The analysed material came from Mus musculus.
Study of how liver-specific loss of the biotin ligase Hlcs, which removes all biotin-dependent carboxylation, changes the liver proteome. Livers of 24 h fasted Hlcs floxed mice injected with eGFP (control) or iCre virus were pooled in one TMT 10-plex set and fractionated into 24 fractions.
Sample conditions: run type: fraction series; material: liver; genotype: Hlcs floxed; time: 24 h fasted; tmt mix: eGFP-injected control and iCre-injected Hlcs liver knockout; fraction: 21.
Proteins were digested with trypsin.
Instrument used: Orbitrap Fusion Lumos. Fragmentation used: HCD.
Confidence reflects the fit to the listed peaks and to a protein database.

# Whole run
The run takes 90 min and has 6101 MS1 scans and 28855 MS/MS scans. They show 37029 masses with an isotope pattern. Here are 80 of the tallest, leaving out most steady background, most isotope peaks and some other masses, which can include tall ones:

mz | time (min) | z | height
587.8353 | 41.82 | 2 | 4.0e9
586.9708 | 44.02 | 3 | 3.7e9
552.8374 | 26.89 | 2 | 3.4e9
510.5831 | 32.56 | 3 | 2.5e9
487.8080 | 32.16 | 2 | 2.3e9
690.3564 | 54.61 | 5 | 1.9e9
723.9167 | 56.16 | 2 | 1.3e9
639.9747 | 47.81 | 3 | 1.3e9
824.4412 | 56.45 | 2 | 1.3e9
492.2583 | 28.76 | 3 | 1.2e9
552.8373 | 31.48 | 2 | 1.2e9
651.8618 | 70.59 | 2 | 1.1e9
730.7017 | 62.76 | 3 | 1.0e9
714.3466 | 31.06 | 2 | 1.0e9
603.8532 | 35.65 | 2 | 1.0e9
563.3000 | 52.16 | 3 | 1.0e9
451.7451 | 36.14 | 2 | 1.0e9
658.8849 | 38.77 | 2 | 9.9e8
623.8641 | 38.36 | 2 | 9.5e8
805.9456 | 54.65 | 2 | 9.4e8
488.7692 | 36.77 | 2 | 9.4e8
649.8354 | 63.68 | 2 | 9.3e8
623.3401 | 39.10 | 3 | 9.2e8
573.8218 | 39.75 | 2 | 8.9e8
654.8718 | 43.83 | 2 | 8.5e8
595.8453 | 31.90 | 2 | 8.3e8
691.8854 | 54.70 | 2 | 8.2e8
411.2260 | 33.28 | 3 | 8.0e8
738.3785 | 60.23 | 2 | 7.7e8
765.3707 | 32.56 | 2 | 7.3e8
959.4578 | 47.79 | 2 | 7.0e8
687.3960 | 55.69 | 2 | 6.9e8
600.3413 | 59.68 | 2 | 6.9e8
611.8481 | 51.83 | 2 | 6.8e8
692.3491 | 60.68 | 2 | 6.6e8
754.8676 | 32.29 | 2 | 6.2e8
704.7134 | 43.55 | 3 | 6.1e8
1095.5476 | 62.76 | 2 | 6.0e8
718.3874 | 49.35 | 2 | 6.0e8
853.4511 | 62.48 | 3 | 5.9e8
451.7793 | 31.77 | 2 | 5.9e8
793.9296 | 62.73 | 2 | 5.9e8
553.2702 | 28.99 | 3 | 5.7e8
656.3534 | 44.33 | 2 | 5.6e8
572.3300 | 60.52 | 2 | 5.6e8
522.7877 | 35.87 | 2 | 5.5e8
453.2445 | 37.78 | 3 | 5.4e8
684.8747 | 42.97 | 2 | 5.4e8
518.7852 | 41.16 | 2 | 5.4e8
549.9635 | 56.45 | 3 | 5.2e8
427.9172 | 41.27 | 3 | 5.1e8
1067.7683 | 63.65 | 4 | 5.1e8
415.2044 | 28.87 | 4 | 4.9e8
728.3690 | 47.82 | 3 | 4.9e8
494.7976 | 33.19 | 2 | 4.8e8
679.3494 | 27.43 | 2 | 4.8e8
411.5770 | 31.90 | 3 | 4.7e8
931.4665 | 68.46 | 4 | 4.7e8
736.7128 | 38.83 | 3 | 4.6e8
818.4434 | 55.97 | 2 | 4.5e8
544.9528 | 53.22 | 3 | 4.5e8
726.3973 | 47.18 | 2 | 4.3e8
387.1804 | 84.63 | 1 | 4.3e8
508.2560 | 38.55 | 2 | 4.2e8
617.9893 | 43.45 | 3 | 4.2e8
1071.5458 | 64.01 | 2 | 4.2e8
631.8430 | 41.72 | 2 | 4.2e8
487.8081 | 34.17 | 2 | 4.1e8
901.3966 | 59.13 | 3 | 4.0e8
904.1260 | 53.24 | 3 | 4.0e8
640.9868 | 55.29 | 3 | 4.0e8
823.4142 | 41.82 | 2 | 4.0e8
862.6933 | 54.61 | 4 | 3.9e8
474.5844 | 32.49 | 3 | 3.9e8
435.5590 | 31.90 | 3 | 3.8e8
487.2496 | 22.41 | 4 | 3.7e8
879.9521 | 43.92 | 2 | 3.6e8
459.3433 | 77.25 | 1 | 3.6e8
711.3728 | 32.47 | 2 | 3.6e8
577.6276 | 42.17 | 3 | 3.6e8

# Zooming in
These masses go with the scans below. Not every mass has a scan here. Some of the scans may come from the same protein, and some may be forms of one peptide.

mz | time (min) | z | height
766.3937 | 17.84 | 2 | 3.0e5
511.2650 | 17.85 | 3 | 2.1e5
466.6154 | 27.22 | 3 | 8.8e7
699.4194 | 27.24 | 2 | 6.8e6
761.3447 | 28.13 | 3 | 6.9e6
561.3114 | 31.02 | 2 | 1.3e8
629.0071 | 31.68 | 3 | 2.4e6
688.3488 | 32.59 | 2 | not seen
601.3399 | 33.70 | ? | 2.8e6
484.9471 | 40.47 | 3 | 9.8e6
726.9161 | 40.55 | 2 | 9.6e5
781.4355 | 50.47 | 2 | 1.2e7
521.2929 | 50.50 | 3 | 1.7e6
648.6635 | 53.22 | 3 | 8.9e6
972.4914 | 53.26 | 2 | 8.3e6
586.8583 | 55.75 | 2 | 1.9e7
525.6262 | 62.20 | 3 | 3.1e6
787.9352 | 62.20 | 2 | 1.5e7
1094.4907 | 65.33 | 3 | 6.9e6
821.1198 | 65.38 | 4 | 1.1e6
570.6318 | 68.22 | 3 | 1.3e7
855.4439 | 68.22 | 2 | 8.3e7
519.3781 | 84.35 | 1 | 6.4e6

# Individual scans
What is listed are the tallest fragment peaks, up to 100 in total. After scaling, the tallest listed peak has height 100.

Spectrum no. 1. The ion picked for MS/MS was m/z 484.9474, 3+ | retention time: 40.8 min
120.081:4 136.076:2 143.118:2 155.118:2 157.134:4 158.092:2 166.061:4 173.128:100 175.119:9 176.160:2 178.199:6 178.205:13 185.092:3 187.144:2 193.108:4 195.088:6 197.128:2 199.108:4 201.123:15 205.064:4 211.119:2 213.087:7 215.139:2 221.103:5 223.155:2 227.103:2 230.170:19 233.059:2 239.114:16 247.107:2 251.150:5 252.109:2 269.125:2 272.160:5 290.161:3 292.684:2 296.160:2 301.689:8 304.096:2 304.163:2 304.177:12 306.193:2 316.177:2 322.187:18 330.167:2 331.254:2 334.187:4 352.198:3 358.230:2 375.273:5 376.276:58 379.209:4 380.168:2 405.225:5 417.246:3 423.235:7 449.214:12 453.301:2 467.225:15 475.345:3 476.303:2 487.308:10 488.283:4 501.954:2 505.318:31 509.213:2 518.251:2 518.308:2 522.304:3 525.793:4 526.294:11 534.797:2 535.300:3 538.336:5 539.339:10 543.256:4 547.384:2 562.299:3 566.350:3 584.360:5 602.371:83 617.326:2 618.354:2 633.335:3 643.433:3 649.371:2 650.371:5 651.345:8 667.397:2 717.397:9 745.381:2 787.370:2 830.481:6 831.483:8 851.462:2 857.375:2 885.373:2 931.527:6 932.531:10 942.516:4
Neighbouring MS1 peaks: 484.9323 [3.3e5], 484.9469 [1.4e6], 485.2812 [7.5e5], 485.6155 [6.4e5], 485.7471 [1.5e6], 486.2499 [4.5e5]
Explained peaks: 173.13 [a2], 185.09 [int DP-CO], 187.14 [int TL-CO], 197.13 [int TL-H2O], 199.11 [int PE-CO], 201.12 [b2], 211.12 [int HT-CO], 213.09 [int DP], 215.14 [int TL], 221.10 [int HT-H2O], 223.16 [int IH-CO], 227.10 [int PE], 230.17 [intact tag], 239.11 [int HT], 251.15 [int IH], 272.16 [b3], 292.68 [y3-H2O++], 301.69 [y3++], 322.19 [int AIH], 330.17 [int TLD], 334.19 [int IHT-H2O], 352.20 [int IHT], 376.28 [y1], 423.24 [int AIHT], 467.23 [int HTLD], 487.31 [y2-H2O], 505.32 [y2], 522.30 [b5], 525.79 [y7-H2O++], 534.80 [y7++], 584.36 [y3-H2O], 602.37 [y3], 717.40 [y4], 830.48 [y5], 851.46 [b8], 931.53 [y6]
First choice: TVAIHTLDPEK(tmt)
Confidence: confident, 99%

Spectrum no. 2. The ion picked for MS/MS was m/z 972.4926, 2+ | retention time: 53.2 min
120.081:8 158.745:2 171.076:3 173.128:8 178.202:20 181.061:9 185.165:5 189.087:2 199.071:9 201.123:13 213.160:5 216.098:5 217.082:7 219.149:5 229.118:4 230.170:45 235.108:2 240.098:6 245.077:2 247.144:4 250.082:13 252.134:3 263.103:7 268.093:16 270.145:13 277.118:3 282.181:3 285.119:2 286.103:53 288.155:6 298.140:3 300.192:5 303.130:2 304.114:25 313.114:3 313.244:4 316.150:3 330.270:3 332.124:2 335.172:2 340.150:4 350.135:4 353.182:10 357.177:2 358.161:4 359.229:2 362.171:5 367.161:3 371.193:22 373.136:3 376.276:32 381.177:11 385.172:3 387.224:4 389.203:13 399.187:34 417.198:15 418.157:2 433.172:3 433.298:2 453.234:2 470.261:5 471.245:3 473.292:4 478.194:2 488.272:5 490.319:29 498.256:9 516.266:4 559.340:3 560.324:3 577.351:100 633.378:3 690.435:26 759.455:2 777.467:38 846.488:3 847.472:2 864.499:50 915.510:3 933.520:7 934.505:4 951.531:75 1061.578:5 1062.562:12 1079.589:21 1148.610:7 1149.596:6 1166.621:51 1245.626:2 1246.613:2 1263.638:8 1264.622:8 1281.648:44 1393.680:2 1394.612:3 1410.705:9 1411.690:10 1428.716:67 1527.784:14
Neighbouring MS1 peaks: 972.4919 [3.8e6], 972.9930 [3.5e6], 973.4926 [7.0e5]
Explained peaks: 120.08 [Imm-F], 173.13 [int SL-CO], 185.17 [int LV-CO], 189.09 [a2], 199.07 [b2-H2O], 201.12 [int SL], 213.16 [int LV], 216.10 [int SQ], 217.08 [b2], 219.15 [int VF-CO], 230.17 [intact tag], 235.11 [int FD-CO], 247.14 [int VF], 263.10 [int FD], 270.15 [int SSL-H2O], 282.18 [int SLV-H2O], 285.12 [int SQS-H2O], 286.10 [b3-H2O], 288.16 [int SSL], 300.19 [int SLV], 303.13 [int SQS], 304.11 [b3], 332.12 [int FDS-H2O], 350.14 [int FDS], 362.17 [int VFD], 376.28 [y1], 387.22 [int SSLV], 389.20 [a4], 399.19 [b4-H2O], 417.20 [b4], 418.16 [int DSQS], 473.29 [y2-NH3], 478.19 [int FDSQ], 488.27 [a5], 490.32 [y2], 498.26 [b5-H2O], 516.27 [b5], 559.34 [y3-H2O], 560.32 [y3-NH3], 577.35 [y3], 690.44 [y4], 759.46 [y5-H2O], 777.47 [y5], 846.49 [y6-H2O], 847.47 [y6-NH3], 864.50 [y6], 933.52 [y7-H2O], 934.51 [y7-NH3], 951.53 [y7], 1061.58 [y8-H2O], 1062.56 [y8-NH3], 1079.59 [y8], 1148.61 [y9-H2O], 1149.60 [y9-NH3], 1166.62 [y9], 1263.64 [y10-H2O], 1264.62 [y10-NH3], 1281.65 [y10], 1410.71 [y11-H2O], 1411.69 [y11-NH3], 1428.72 [y11], 1527.78 [y12]
First choice: ESSLVFDSQSSSISNK(tmt)
Confidence: confident, 99%

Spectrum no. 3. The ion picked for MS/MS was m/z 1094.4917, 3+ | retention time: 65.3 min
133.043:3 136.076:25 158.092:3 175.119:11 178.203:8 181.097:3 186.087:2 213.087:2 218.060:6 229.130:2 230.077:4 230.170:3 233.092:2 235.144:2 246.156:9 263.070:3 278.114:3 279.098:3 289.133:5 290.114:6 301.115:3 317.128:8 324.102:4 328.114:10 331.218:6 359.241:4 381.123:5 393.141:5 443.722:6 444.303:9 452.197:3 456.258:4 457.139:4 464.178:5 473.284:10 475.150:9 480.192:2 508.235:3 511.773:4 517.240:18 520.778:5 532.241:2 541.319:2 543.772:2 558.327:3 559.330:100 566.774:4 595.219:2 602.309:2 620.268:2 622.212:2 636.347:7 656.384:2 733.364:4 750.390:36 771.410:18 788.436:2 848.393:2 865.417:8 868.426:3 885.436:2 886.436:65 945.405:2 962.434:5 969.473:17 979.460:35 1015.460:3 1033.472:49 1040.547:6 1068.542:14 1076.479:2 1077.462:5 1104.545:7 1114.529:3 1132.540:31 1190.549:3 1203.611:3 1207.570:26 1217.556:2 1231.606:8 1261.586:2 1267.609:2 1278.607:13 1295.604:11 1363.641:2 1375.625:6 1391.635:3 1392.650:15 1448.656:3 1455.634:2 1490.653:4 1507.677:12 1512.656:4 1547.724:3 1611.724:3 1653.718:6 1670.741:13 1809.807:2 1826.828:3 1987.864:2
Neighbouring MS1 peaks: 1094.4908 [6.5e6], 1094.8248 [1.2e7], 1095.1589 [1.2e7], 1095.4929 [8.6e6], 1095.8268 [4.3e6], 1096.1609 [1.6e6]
Explained peaks: 133.04 [Imm-C(cam)], 136.08 [Imm-Y], 158.09 [y1-NH3], 175.12 [y1], 186.09 [int NA], 213.09 [int DP], 218.06 [int C(cam)G], 229.13 [y2-NH3], 230.08 [int DN], 230.17 [intact tag], 246.16 [y2], 263.07 [int DM(ox)], 278.11 [int NY], 279.10 [int YD], 301.12 [int DNA], 317.13 [int C(cam)GV], 324.10 [int YC(cam)], 328.11 [int DPD], 331.22 [b1], 359.24 [y3], 381.12 [int YC(cam)G], 393.14 [int YDN], 444.30 [b2], 456.26 [y4-NH3], 464.18 [int YDNA], 473.28 [y4], 475.15 [int PDDM(ox)], 480.19 [int VYC(cam)G], 541.32 [b3-H2O], 559.33 [b3], 636.35 [y5], 656.38 [b4], 733.36 [y6-NH3], 750.39 [y6], 771.41 [b5], 848.39 [y7-NH3], 865.42 [y7], 868.43 [b6-H2O], 886.44 [b6], 962.43 [y8-NH3], 969.47 [b7-CH4SO], 979.46 [y8], 1015.46 [b7-H2O], 1033.47 [b7], 1068.54 [b8-CH4SO], 1076.48 [y9-H2O], 1077.46 [y9-NH3], 1104.55 [a8], 1114.53 [b8-H2O], 1132.54 [b8], 1190.55 [y10-NH3], 1207.57 [y10], 1231.61 [b9-CH4SO], 1261.59 [y11-NH3], 1267.61 [a9], 1278.61 [y11], 1295.60 [b9], 1375.63 [y12-NH3], 1391.64 [b10-CH4SO], 1392.65 [y12], 1448.66 [b11-CH4SO], 1455.63 [b10], 1490.65 [y13-NH3], 1507.68 [y13], 1512.66 [b11], 1547.72 [b12-CH4SO], 1611.72 [b12], 1653.72 [y14-NH3], 1670.74 [y14], 1809.81 [y16-NH3], 1826.83 [y16]
First choice: (tmt)-TLDPDDM(ox)VYC(cam)GVYDNALDNDNYNLAR
Confidence: confident, 99%

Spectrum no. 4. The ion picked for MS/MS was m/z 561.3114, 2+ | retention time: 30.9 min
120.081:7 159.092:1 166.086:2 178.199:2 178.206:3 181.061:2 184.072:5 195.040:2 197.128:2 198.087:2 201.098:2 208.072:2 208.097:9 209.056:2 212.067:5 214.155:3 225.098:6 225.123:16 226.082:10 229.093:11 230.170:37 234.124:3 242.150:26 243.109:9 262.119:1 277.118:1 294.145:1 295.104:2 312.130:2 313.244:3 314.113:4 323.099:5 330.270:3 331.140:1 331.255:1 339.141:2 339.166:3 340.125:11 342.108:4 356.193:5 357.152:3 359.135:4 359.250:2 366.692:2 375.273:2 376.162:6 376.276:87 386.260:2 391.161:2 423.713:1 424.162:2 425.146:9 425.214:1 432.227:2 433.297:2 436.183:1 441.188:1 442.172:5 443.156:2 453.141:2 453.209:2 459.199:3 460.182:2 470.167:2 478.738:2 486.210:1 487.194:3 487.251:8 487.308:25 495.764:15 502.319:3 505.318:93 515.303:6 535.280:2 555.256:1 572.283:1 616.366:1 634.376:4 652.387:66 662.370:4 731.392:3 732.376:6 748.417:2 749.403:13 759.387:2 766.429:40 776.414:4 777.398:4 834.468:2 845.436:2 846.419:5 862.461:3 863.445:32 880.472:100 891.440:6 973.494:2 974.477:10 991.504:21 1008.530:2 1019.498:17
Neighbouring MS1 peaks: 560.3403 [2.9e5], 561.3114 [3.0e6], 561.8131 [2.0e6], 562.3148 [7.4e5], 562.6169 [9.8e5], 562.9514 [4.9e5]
Explained peaks: 120.08 [Imm-F], 201.10 [int NN-CO], 214.16 [a2], 225.12 [b2-NH3], 229.09 [int NN], 230.17 [intact tag], 234.12 [int NF-CO], 242.15 [b2], 243.11 [int QN], 262.12 [int NF], 277.12 [int FE], 339.17 [b3-NH3], 356.19 [b3], 357.15 [int QNN], 359.25 [y1-NH3], 376.16 [int NNF], 376.28 [y1], 391.16 [int NFE], 432.23 [y5-NH3++], 453.21 [b4-NH3], 487.31 [y2-H2O], 495.76 [y6-H2O++], 505.32 [y2], 634.38 [y3-H2O], 652.39 [y3], 748.42 [y4-H2O], 749.40 [y4-NH3], 766.43 [y4], 862.46 [y5-H2O], 863.45 [y5-NH3], 880.47 [y5], 991.50 [y6-NH3], 1008.53 [y6]
First choice: IQNNFEK(tmt)
Confidence: confident, 99%

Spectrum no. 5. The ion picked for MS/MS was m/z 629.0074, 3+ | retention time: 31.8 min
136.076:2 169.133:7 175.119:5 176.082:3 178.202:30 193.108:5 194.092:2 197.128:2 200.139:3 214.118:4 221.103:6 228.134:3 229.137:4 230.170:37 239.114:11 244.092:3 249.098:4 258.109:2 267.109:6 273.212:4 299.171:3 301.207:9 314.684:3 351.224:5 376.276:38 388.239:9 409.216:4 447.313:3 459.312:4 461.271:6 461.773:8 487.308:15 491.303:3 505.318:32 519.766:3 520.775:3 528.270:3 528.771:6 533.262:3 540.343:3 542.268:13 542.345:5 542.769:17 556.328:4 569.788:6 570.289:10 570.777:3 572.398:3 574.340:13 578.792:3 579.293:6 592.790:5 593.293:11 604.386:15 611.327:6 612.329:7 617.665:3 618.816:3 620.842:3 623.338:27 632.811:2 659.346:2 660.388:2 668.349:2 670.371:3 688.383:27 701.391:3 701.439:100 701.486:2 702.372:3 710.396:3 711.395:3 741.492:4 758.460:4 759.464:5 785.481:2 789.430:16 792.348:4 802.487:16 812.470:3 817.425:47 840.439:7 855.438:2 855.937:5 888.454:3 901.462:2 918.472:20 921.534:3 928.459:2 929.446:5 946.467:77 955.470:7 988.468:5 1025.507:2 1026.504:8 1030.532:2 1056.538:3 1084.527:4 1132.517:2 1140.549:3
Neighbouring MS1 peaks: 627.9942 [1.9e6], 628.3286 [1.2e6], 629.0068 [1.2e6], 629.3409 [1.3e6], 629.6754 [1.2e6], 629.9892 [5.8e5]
Explained peaks: 169.13 [int PV-CO], 197.13 [int PV], 221.10 [int HT-H2O], 230.17 [intact tag], 239.11 [int HT], 244.09 [int NE], 249.10 [int EH-H2O], 267.11 [int EH], 273.21 [a1], 301.21 [b1], 351.22 [y4++], 376.28 [y1], 388.24 [b2], 459.31 [a3], 461.27 [y6-H2O++], 487.31 [b3], 505.32 [y2], 533.26 [b8-H2O++], 542.27 [b8++], 542.77 [b8++ 13C], 556.33 [b4-H2O], 574.34 [b4], 592.79 [b9++], 604.39 [y3], 623.34 [precursor-NH3+++], 660.39 [a5], 670.37 [b5-H2O], 688.38 [b5], 701.44 [y4], 789.43 [a6], 802.49 [y5], 817.43 [b6], 918.47 [a7], 921.53 [y6-H2O], 928.46 [b7-H2O], 929.45 [b7-NH3], 946.47 [b7]
First choice: (tmt)-ASVSNEEHTPVEK(tmt)
Confidence: confident, 99%

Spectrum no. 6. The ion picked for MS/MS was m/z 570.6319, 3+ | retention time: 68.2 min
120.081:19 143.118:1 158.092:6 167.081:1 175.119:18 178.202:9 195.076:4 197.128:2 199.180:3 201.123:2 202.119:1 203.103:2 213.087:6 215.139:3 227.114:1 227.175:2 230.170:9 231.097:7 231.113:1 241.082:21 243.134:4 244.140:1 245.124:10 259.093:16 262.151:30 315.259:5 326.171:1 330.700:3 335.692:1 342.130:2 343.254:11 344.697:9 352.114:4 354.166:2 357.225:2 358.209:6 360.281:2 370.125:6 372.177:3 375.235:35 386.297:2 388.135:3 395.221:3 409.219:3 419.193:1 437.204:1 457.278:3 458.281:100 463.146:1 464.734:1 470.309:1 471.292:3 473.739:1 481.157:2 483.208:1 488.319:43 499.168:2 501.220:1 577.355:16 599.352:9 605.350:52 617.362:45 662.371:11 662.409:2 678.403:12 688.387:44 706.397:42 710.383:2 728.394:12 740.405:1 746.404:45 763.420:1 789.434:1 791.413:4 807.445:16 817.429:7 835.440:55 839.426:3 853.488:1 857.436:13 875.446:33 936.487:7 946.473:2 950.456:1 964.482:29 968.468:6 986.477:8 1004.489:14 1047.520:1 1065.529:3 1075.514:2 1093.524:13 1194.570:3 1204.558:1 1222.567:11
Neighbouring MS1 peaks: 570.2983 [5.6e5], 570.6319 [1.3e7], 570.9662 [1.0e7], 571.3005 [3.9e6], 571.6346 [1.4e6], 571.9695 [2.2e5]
Explained peaks: 120.08 [Imm-F], 158.09 [y1-NH3], 175.12 [y1], 199.18 [int LL-CO], 201.12 [int LS], 203.10 [int TE-CO], 213.09 [int TE-H2O], 215.14 [int EL-CO], 227.18 [int LL], 230.17 [intact tag], 231.10 [int TE], 241.08 [int EE-H2O], 243.13 [int EL], 244.14 [y2-H2O], 245.12 [y2-NH3], 259.09 [int EE], 262.15 [y2], 315.26 [a1], 343.25 [b1], 354.17 [int EEL-H2O], 357.23 [y3-H2O], 358.21 [y3-NH3], 370.13 [int EEE-H2O], 372.18 [int EEL], 375.24 [y3], 388.14 [int EEE], 458.28 [b2], 470.31 [y4-H2O], 471.29 [y4-NH3], 488.32 [y4], 501.22 [int EEEL], 577.36 [a3], 599.35 [y5-H2O], 605.35 [b3], 617.36 [y5], 678.40 [a4], 688.39 [b4-H2O], 706.40 [b4], 728.39 [y6-H2O], 746.40 [y6], 807.45 [a5], 817.43 [b5-H2O], 835.44 [b5], 857.44 [y7-H2O], 875.45 [y7], 936.49 [a6], 946.47 [b6-H2O], 964.48 [b6], 986.48 [y8-H2O], 1004.49 [y8], 1065.53 [a7], 1075.51 [b7-H2O], 1093.52 [b7], 1194.57 [a8], 1204.56 [b8-H2O], 1222.57 [b8]
First choice: (tmt)-LDFTEEEELLSR
Confidence: confident, 99%

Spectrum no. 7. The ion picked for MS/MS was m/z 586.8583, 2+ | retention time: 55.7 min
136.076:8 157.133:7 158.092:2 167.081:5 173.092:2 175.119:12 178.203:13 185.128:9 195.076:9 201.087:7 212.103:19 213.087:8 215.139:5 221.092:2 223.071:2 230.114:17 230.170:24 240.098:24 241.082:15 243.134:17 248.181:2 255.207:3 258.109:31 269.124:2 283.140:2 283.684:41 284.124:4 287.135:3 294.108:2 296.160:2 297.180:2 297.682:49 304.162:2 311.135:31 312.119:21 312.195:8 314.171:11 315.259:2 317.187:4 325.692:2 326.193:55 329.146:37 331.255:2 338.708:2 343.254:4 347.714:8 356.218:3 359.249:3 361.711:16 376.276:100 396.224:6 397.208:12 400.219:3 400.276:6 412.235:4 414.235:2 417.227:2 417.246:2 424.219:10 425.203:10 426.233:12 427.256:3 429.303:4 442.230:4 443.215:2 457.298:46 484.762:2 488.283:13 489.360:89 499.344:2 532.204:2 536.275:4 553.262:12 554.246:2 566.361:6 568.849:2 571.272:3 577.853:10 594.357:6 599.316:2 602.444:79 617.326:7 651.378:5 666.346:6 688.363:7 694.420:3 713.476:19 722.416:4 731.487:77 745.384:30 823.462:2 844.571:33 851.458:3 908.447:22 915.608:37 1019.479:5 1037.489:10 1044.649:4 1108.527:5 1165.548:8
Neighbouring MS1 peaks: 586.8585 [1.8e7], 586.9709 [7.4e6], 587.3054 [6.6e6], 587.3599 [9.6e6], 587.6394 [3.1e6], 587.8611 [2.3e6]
Explained peaks: 157.13 [int AL-CO], 173.09 [int EA-CO], 185.13 [int AL], 201.09 [int EA], 215.14 [int LE-CO], 230.11 [a2], 230.17 [intact tag], 240.10 [b2-H2O], 241.08 [b2-NH3], 243.13 [int LE], 258.11 [b2], 296.16 [int EAL-H2O], 311.14 [b3-H2O], 312.12 [b3-NH3], 314.17 [int EAL], 329.15 [b3], 356.22 [int LEL], 359.25 [y1-NH3], 376.28 [y1], 414.24 [a4], 424.22 [b4-H2O], 425.20 [b4-NH3], 427.26 [int ALEL], 442.23 [b4], 443.22 [int EALE], 489.36 [y2], 553.26 [b5-H2O], 554.25 [b5-NH3], 571.27 [b5], 577.85 [precursor-H2O++], 602.44 [y3], 666.35 [b6-H2O], 713.48 [y4-H2O], 731.49 [y4], 844.57 [y5], 915.61 [y6], 1044.65 [y7]
First choice: QEALELIK(tmt)
Confidence: confident, 99%

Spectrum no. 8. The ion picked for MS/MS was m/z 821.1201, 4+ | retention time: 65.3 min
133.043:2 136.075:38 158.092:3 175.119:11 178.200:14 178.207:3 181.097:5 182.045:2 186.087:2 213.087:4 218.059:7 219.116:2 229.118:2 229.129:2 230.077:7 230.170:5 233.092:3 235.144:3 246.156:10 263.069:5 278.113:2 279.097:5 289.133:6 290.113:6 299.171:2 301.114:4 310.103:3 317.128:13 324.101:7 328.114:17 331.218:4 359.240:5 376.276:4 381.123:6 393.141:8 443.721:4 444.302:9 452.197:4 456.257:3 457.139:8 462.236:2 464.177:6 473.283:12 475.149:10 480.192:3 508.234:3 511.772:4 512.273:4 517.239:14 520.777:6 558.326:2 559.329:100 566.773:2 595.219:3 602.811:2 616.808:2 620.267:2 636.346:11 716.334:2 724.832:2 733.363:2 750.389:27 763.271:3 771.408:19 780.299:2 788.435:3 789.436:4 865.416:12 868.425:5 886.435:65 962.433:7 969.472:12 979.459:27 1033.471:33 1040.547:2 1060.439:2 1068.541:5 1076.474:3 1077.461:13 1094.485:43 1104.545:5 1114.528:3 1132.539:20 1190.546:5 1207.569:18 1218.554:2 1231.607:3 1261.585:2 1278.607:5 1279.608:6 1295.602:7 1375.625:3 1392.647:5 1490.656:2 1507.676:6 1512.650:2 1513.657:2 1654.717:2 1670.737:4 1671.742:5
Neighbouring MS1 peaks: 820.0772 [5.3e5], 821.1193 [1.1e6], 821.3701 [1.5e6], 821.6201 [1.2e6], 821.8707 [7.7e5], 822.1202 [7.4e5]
The same neutral mass as scan 3, in a different charge state and at about the same time. The peaks in common include that scan's y6, y7, y8, y10, y11, y12, y13 and y14.
Explained peaks: 133.04 [Imm-C(cam)], 136.08 [Imm-Y], 158.09 [y1-NH3], 175.12 [y1], 186.09 [int NA], 213.09 [int DP], 218.06 [int C(cam)G], 229.12 [int LD], 229.13 [y2-NH3], 230.08 [int DN], 230.17 [intact tag], 246.16 [y2], 263.07 [int DM(ox)], 278.11 [int NY], 279.10 [int YD], 299.17 [int NAL], 301.11 [int DNA], 317.13 [int C(cam)GV], 324.10 [int YC(cam)], 328.11 [int DPD], 331.22 [b1], 359.24 [y3], 381.12 [int YC(cam)G], 393.14 [int YDN], 444.30 [b2], 456.26 [y4-NH3], 462.24 [int YNLA], 464.18 [int YDNA], 473.28 [y4], 475.15 [int PDDM(ox)], 480.19 [int VYC(cam)G], 559.33 [b3], 636.35 [y5], 733.36 [y6-NH3], 750.39 [y6], 771.41 [b5], 865.42 [y7], 868.43 [b6-H2O], 886.44 [b6], 962.43 [y8-NH3], 969.47 [b7-CH4SO], 979.46 [y8], 1033.47 [b7], 1068.54 [b8-CH4SO], 1076.47 [y9-H2O], 1077.46 [y9-NH3], 1094.49 [y9], 1104.55 [a8], 1114.53 [b8-H2O], 1132.54 [b8], 1190.55 [y10-NH3], 1207.57 [y10], 1231.61 [b9-CH4SO], 1261.59 [y11-NH3], 1278.61 [y11], 1279.61 [y11 13C], 1295.60 [b9], 1375.63 [y12-NH3], 1392.65 [y12], 1490.66 [y13-NH3], 1507.68 [y13], 1512.65 [b11], 1513.66 [b11 13C], 1670.74 [y14], 1671.74 [y14 13C]
First choice: (tmt)-TLDPDDM(ox)VYC(cam)GVYDNALDNDNYNLAR
Confidence: confident, 99%

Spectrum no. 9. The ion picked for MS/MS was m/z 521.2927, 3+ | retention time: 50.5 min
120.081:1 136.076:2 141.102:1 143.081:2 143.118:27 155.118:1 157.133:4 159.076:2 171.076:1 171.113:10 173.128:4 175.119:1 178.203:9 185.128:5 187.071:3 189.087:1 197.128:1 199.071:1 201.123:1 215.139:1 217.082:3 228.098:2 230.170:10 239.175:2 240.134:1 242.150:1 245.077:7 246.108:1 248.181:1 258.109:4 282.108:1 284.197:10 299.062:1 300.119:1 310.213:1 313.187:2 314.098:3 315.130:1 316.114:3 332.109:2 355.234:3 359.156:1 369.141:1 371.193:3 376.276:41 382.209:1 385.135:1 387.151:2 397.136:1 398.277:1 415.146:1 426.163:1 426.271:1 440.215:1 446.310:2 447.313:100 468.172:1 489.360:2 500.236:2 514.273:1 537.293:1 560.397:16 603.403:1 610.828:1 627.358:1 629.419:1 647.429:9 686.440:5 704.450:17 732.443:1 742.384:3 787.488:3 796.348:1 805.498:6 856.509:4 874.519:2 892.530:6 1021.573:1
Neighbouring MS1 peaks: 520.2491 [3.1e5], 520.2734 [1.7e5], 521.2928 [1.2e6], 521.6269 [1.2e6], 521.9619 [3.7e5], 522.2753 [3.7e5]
Explained peaks: 143.08 [int AA], 143.12 [a2], 157.13 [int LA-CO], 159.08 [int TG], 171.08 [int ST-H2O], 171.11 [b2], 173.13 [int SI-CO], 185.13 [int LA], 187.07 [int AD], 189.09 [int ST], 199.07 [int ES-H2O], 201.12 [int SI], 217.08 [int ES], 228.10 [int STG-H2O], 230.17 [intact tag], 245.08 [int DE], 246.11 [int STG], 258.11 [int AAD], 284.20 [b3], 314.10 [int DES-H2O], 316.11 [int ADE], 332.11 [int DES], 355.23 [b4], 371.19 [int LAAD], 376.28 [y1], 387.15 [int AADE], 398.28 [a5], 426.27 [b5], 447.31 [y2], 560.40 [y3], 629.42 [y4-H2O], 647.43 [y4], 686.44 [y5-H2O], 704.45 [y5], 787.49 [y6-H2O], 805.50 [y6], 874.52 [y7-H2O], 892.53 [y7], 1021.57 [y8]
First choice: GILAADESTGSIAK(tmt)
Confidence: confident, 99%

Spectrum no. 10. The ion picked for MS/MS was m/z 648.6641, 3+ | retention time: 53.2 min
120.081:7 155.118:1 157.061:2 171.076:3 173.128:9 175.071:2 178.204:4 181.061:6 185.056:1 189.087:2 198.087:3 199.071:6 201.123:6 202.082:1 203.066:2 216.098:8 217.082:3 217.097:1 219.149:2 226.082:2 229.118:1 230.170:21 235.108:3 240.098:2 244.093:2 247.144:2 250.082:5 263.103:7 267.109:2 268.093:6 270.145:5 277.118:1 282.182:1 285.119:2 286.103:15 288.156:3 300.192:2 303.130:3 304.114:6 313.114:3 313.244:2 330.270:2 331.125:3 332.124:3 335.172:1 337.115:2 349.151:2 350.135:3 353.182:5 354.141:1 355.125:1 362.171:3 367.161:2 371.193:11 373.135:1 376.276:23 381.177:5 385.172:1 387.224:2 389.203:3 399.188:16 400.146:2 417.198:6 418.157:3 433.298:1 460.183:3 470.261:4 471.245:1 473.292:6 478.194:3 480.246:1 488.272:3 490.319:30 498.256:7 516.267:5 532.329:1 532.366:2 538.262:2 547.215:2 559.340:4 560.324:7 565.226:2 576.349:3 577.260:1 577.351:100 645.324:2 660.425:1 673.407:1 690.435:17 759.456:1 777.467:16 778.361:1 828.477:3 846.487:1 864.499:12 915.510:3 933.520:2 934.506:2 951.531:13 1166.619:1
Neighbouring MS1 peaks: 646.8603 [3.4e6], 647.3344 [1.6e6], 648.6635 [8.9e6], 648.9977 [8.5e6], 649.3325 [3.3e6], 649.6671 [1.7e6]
Same neutral mass as scan 2, in a different charge state and at about the same time. Shared peaks include that scan's y1, y2, y3, y4, y5, y6, y7 and y9.
Explained peaks: 120.08 [Imm-F], 157.06 [int SS-H2O], 173.13 [int SL-CO], 175.07 [int SS], 185.06 [int DS-H2O], 189.09 [a2], 198.09 [int SQ-H2O], 199.07 [b2-H2O], 201.12 [int SL], 202.08 [int SN], 203.07 [int DS], 216.10 [int SQ], 217.08 [b2], 219.15 [int VF-CO], 230.17 [intact tag], 235.11 [int FD-CO], 247.14 [int VF], 263.10 [int FD], 270.15 [int SSL-H2O], 282.18 [int SLV-H2O], 285.12 [int SQS-H2O], 286.10 [b3-H2O], 288.16 [int SSL], 300.19 [int SLV], 303.13 [int SQS], 304.11 [b3], 313.11 [int DSQ-H2O], 331.13 [int DSQ], 332.12 [int FDS-H2O], 350.14 [int FDS], 362.17 [int VFD], 376.28 [y1], 387.22 [int SSLV], 389.20 [a4], 399.19 [b4-H2O], 417.20 [b4], 418.16 [int DSQS], 473.29 [y2-NH3], 478.19 [int FDSQ], 488.27 [a5], 490.32 [y2], 498.26 [b5-H2O], 516.27 [b5], 559.34 [y3-H2O], 560.32 [y3-NH3], 577.35 [y3], 645.32 [b6-H2O], 673.41 [y4-NH3], 690.44 [y4], 759.46 [y5-H2O], 777.47 [y5], 778.36 [b7], 846.49 [y6-H2O], 864.50 [y6], 933.52 [y7-H2O], 934.51 [y7-NH3], 951.53 [y7], 1166.62 [y9]
First choice: ESSLVFDSQSSSISNK(tmt)
Confidence: confident, 99%

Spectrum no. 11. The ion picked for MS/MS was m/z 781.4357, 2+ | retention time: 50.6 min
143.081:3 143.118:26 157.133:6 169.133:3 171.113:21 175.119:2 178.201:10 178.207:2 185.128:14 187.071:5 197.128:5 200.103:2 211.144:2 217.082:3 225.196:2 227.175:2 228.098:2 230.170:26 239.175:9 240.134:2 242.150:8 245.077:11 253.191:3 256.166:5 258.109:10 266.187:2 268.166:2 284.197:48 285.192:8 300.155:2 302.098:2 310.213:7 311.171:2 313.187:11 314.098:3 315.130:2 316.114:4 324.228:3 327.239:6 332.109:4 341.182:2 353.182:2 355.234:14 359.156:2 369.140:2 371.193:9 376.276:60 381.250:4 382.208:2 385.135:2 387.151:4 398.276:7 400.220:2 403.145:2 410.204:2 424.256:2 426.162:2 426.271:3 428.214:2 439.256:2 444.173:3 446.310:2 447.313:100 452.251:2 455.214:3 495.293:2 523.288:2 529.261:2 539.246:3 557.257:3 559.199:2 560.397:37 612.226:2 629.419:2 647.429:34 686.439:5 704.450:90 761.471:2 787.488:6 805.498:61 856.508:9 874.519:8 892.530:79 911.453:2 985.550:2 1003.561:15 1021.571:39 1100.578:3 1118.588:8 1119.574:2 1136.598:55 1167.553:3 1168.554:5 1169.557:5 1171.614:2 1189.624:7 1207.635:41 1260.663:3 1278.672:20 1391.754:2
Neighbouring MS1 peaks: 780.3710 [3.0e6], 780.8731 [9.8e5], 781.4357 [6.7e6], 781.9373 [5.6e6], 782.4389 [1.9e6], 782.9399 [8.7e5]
The same neutral mass as scan 9, at another charge and at about the same time. The peaks in common include that scan's y1, y2, y3, y4, y5, y6, y7 and y8.
Explained peaks: 143.08 [int AA], 143.12 [a2], 157.13 [int LA-CO], 171.11 [b2], 185.13 [int LA], 187.07 [int AD], 217.08 [int ES], 227.18 [int IL], 230.17 [intact tag], 245.08 [int DE], 256.17 [int LAA], 258.11 [int AAD], 266.19 [b3-H2O], 284.20 [b3], 314.10 [int DES-H2O], 316.11 [int ADE], 327.24 [a4], 332.11 [int DES], 355.23 [b4], 371.19 [int LAAD], 376.28 [y1], 387.15 [int AADE], 398.28 [a5], 403.15 [int ADES], 426.27 [b5], 447.31 [y2], 523.29 [b6-H2O], 560.40 [y3], 629.42 [y4-H2O], 647.43 [y4], 686.44 [y5-H2O], 704.45 [y5], 787.49 [y6-H2O], 805.50 [y6], 874.52 [y7-H2O], 892.53 [y7], 1003.56 [y8-H2O], 1021.57 [y8], 1118.59 [y9-H2O], 1119.57 [y9-NH3], 1136.60 [y9], 1189.62 [y10-H2O], 1207.64 [y10], 1260.66 [y11-H2O], 1278.67 [y11], 1391.75 [y12]
First choice: GILAADESTGSIAK(tmt)
Confidence: confident, 99%

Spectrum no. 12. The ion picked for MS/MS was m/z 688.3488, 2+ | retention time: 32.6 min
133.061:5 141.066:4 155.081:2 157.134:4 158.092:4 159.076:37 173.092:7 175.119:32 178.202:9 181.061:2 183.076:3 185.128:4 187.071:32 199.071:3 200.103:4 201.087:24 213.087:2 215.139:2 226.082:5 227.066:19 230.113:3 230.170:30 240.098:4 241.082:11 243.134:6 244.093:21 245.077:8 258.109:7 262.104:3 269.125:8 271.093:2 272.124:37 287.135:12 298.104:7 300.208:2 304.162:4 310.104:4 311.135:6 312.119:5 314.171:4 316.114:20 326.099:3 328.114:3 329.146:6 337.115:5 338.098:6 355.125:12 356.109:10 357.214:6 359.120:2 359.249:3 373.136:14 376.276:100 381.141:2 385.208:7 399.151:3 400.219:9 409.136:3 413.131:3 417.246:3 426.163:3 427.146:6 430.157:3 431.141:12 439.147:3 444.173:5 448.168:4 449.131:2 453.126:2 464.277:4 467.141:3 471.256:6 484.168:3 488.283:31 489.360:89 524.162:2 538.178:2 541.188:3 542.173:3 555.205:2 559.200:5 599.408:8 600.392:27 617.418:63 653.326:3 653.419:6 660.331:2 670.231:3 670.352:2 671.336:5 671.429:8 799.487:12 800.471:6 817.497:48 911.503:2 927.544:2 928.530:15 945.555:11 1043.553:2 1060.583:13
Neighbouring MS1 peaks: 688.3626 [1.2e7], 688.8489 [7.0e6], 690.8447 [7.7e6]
Explained peaks: 159.08 [a2], 173.09 [int AE-CO], 183.08 [int AE-H2O], 187.07 [b2], 200.10 [int AQ], 201.09 [int AE], 227.07 [int ED-H2O], 230.11 [int QE-CO], 230.17 [intact tag], 240.10 [int QE-H2O], 244.09 [int DQ], 245.08 [int ED], 258.11 [int QE], 298.10 [b3-H2O], 311.14 [int QEA-H2O], 316.11 [b3], 329.15 [int QEA], 355.13 [int EDQ-H2O], 359.25 [y1-NH3], 373.14 [int EDQ], 376.28 [y1], 413.13 [b4-H2O], 431.14 [b4], 444.17 [int AEDQ], 464.28 [y6-H2O++], 489.36 [y2], 541.19 [b5-H2O], 542.17 [b5-NH3], 559.20 [b5], 599.41 [y3-H2O], 600.39 [y3-NH3], 617.42 [y3], 670.23 [b6-H2O], 671.43 [y4-NH3], 799.49 [y5-H2O], 800.47 [y5-NH3], 817.50 [y5], 927.54 [y6-H2O], 928.53 [y6-NH3], 945.56 [y6], 1043.55 [y7-NH3], 1060.58 [y7]
First choice: DAEDQEAQLK(tmt)
Confidence: confident, 99%

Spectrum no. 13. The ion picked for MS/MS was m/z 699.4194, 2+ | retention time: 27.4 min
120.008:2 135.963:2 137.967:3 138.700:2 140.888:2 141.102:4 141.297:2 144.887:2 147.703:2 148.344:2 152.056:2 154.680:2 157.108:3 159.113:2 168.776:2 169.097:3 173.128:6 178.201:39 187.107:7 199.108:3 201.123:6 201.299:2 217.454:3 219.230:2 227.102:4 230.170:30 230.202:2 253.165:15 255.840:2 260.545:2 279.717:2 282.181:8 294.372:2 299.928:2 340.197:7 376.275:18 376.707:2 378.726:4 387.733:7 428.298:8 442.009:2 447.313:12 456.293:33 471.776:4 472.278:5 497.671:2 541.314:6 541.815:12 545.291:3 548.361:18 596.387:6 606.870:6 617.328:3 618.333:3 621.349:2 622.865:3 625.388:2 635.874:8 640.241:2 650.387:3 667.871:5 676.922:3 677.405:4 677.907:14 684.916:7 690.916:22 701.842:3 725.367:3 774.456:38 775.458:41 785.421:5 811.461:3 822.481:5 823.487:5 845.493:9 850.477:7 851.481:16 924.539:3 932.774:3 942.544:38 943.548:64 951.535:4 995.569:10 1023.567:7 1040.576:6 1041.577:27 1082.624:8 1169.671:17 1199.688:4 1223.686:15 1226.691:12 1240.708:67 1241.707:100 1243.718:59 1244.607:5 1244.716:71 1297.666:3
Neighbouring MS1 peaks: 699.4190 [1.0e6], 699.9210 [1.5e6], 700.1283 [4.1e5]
Explained peaks: 159.11 [a2], 169.10 [b2-H2O], 187.11 [b2], 230.17 [intact tag], 282.18 [b3-H2O], 376.28 [y1], 378.73 [y5-H2O++], 387.73 [y5++], 428.30 [a4], 447.31 [y2], 456.29 [b4], 471.78 [y7++], 472.28 [y7++ 13C], 541.31 [y8-NH3++], 548.36 [y3], 677.41 [y4], 774.46 [y5], 822.48 [a8], 823.49 [a8 13C], 845.49 [y6], 850.48 [b8], 924.54 [y7-H2O], 942.54 [y7]
First choice: VSIRPAPETAK(tmt)
Confidence: confident, 99%

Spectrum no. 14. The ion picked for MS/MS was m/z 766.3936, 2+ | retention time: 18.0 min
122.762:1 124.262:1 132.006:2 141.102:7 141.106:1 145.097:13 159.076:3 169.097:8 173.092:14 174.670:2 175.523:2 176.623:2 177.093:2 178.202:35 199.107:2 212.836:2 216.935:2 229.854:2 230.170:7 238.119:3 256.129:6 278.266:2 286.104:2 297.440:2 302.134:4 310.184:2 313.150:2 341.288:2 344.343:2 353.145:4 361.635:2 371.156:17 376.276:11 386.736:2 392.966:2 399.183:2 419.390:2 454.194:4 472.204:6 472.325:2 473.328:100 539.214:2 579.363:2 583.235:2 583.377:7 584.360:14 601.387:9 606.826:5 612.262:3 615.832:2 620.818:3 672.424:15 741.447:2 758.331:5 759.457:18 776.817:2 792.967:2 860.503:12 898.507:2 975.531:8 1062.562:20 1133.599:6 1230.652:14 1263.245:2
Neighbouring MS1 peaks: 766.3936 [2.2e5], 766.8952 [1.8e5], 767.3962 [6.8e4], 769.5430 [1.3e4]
Explained peaks: 141.10 [int PA-CO], 145.10 [a2], 159.08 [int AS], 169.10 [int PA], 173.09 [b2], 230.17 [intact tag], 238.12 [int PAS-H2O], 256.13 [int PAS], 302.13 [b3], 371.16 [int PASD], 376.28 [y1], 399.18 [b4], 472.20 [int PASDT], 473.33 [y2], 583.38 [y3-H2O], 584.36 [y3-NH3], 601.39 [y3], 606.83 [y10-H2O++], 615.83 [y10++], 672.42 [y4], 741.45 [y5-H2O], 759.46 [y5], 860.50 [y6], 975.53 [y7], 1062.56 [y8], 1133.60 [y9], 1230.65 [y10]
First choice: TAEPASDTSAQPK(tmt)
Confidence: confident, 99%

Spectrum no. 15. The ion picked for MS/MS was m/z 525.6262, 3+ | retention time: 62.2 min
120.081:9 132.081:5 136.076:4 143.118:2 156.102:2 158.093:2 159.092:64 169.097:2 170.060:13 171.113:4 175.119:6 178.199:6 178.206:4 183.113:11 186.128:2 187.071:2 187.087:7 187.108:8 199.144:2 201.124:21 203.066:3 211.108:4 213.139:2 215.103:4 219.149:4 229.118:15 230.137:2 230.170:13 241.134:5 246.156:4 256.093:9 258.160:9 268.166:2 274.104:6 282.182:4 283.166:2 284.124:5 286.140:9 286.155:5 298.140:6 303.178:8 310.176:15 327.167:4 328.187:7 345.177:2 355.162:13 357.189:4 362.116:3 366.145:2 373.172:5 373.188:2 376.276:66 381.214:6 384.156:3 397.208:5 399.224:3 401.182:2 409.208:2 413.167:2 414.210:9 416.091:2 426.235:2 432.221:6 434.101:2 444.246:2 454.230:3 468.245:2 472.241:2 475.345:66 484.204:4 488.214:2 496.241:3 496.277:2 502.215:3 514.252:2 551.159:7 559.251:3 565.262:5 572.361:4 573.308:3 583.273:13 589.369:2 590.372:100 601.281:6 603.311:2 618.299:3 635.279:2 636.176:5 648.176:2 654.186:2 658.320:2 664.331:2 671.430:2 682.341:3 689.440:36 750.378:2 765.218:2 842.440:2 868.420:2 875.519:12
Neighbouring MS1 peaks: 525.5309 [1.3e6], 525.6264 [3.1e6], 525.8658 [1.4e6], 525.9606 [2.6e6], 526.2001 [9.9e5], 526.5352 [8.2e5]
Explained peaks: 143.12 [int VA-CO], 159.09 [Imm-W], 169.10 [int SV-H2O], 171.11 [int VA], 187.07 [int AD], 187.11 [int SV], 199.14 [int VV], 201.12 [a2], 203.07 [int DS], 211.11 [b2-H2O], 215.10 [int VD], 229.12 [b2], 230.17 [intact tag], 256.09 [int ADS-H2O], 258.16 [int VW-CO], 274.10 [int ADS], 286.14 [int VAD], 286.16 [int VW], 310.18 [b3-H2O], 328.19 [b3], 373.17 [int VADS], 373.19 [int SVW], 376.28 [y1], 381.21 [b4-H2O], 399.22 [b4], 401.18 [int WVD], 475.35 [y2], 488.21 [int DSVW], 496.24 [b5-H2O], 514.25 [b5], 572.36 [y3-H2O], 583.27 [b6-H2O], 590.37 [y3], 601.28 [b6], 671.43 [y4-H2O], 682.34 [b7-H2O], 689.44 [y4], 868.42 [b8-H2O], 875.52 [y5]
First choice: EVVADSVWVDVK(tmt)
Confidence: confident, 99%

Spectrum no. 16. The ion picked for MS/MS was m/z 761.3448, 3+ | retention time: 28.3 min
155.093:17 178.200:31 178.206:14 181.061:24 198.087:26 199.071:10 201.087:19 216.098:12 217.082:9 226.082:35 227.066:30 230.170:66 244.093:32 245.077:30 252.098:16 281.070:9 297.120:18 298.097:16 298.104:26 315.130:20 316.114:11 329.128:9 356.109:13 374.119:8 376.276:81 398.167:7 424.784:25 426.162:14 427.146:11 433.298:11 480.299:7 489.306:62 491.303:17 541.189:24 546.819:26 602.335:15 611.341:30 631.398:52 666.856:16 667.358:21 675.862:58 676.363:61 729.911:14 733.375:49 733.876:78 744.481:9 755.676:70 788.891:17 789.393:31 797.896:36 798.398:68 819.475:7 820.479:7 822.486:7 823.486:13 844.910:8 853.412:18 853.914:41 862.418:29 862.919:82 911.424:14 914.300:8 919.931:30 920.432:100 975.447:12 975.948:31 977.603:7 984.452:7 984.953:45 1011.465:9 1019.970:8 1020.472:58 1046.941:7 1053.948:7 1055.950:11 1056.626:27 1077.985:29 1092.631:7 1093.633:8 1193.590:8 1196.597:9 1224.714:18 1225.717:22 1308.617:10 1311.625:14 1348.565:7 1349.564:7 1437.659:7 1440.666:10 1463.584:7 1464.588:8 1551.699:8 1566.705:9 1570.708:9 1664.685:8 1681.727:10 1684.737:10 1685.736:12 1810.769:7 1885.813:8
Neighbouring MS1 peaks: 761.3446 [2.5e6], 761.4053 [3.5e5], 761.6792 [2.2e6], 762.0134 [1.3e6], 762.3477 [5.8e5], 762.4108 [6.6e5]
Explained peaks: 201.09 [int AE], 216.10 [a2], 217.08 [int ED-CO], 226.08 [b2-H2O], 227.07 [b2-NH3], 230.17 [intact tag], 244.09 [b2], 245.08 [int ED], 297.12 [b3-H2O], 298.10 [b3-NH3], 315.13 [b3], 316.11 [int DAE], 356.11 [int EDE-H2O], 374.12 [int EDE], 376.28 [y1], 424.78 [y3++], 426.16 [b4-H2O], 427.15 [b4-NH3], 480.30 [y4-H2O++], 489.31 [y4++], 491.30 [y2], 541.19 [b5-H2O], 546.82 [y5++], 602.34 [y6-H2O++], 611.34 [y6++], 666.86 [y7-H2O++], 667.36 [y7-H2O++ 13C], 675.86 [y7++], 676.36 [y7++ 13C], 733.38 [y8++], 733.88 [y8++ 13C], 755.68 [precursor-NH3+++], 788.89 [y9-H2O++], 789.39 [y9-H2O++ 13C], 797.90 [y9++], 798.40 [y9++ 13C], 853.41 [y10-H2O++], 862.42 [y10++], 911.42 [y11-NH3++], 914.30 [b8-H2O], 919.93 [y11++], 975.45 [y12-H2O++], 975.95 [y12-NH3++], 977.60 [y4], 984.45 [y12++], 1011.47 [y13-NH3++], 1019.97 [y13++], 1092.63 [y5], 1093.63 [y5 13C]
First choice: QDAEDEEDEEDEK(tmt)DK(tmt)
Confidence: confident, 99%

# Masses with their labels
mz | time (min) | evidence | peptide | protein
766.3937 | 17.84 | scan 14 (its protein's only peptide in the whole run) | TAEPASDTSAQPK(tmt) | Zc3h4 (rests on one peptide)
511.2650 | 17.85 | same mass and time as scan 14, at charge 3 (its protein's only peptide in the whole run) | TAEPASDTSAQPK(tmt) | Zc3h4 (rests on one peptide)
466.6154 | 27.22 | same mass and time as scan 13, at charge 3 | VSIRPAPETAK(tmt) | C3
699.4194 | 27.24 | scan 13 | VSIRPAPETAK(tmt) | C3
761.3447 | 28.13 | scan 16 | QDAEDEEDEEDEK(tmt)DK(tmt) | Nudc
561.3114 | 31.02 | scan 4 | IQNNFEK(tmt) | Agl
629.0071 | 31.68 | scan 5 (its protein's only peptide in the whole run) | (tmt)-ASVSNEEHTPVEK(tmt) | Chn2 (rests on one peptide)
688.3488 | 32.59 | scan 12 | DAEDQEAQLK(tmt) | Nudc
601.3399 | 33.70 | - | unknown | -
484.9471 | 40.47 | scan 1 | TVAIHTLDPEK(tmt) | C3
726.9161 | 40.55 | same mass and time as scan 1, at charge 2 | TVAIHTLDPEK(tmt) | C3
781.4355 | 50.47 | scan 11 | GILAADESTGSIAK(tmt) | Aldoa
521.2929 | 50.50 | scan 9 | GILAADESTGSIAK(tmt) | Aldoa
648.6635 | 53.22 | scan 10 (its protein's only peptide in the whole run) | ESSLVFDSQSSSISNK(tmt) | Anpep (rests on one peptide)
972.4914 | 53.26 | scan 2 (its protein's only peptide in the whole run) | ESSLVFDSQSSSISNK(tmt) | Anpep (rests on one peptide)
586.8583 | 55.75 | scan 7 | QEALELIK(tmt) | C3
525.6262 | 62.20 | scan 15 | EVVADSVWVDVK(tmt) | C3
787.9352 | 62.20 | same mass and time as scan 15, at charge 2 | EVVADSVWVDVK(tmt) | C3
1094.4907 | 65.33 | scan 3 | (tmt)-TLDPDDM(ox)VYC(cam)GVYDNALDNDNYNLAR | Agl
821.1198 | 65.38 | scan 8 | (tmt)-TLDPDDM(ox)VYC(cam)GVYDNALDNDNYNLAR | Agl
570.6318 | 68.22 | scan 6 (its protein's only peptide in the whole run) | (tmt)-LDFTEEEELLSR | Ces2c (rests on one peptide)
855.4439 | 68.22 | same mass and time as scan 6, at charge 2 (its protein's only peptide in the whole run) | (tmt)-LDFTEEEELLSR | Ces2c (rests on one peptide)
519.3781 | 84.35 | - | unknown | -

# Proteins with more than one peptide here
- Scans 1, 7, 13 and 15: 4 peptides of Complement C3 (C3, P01027). These scans cover residues 545-556, 941-951, 1043-1050 and 1365-1375 of its 1663 residues.
- Scans 3, 4 and 8: 2 peptides of Glycogen debranching enzyme (Agl, F8VPN4). These scans cover residues 1331-1337 and 1416-1441 of its 1532 residues.
- Scans 12 and 16: 2 peptides of Nuclear migration protein nudC (Nudc, O35685). These scans cover residues 124-133 and 143-157 of its 332 residues.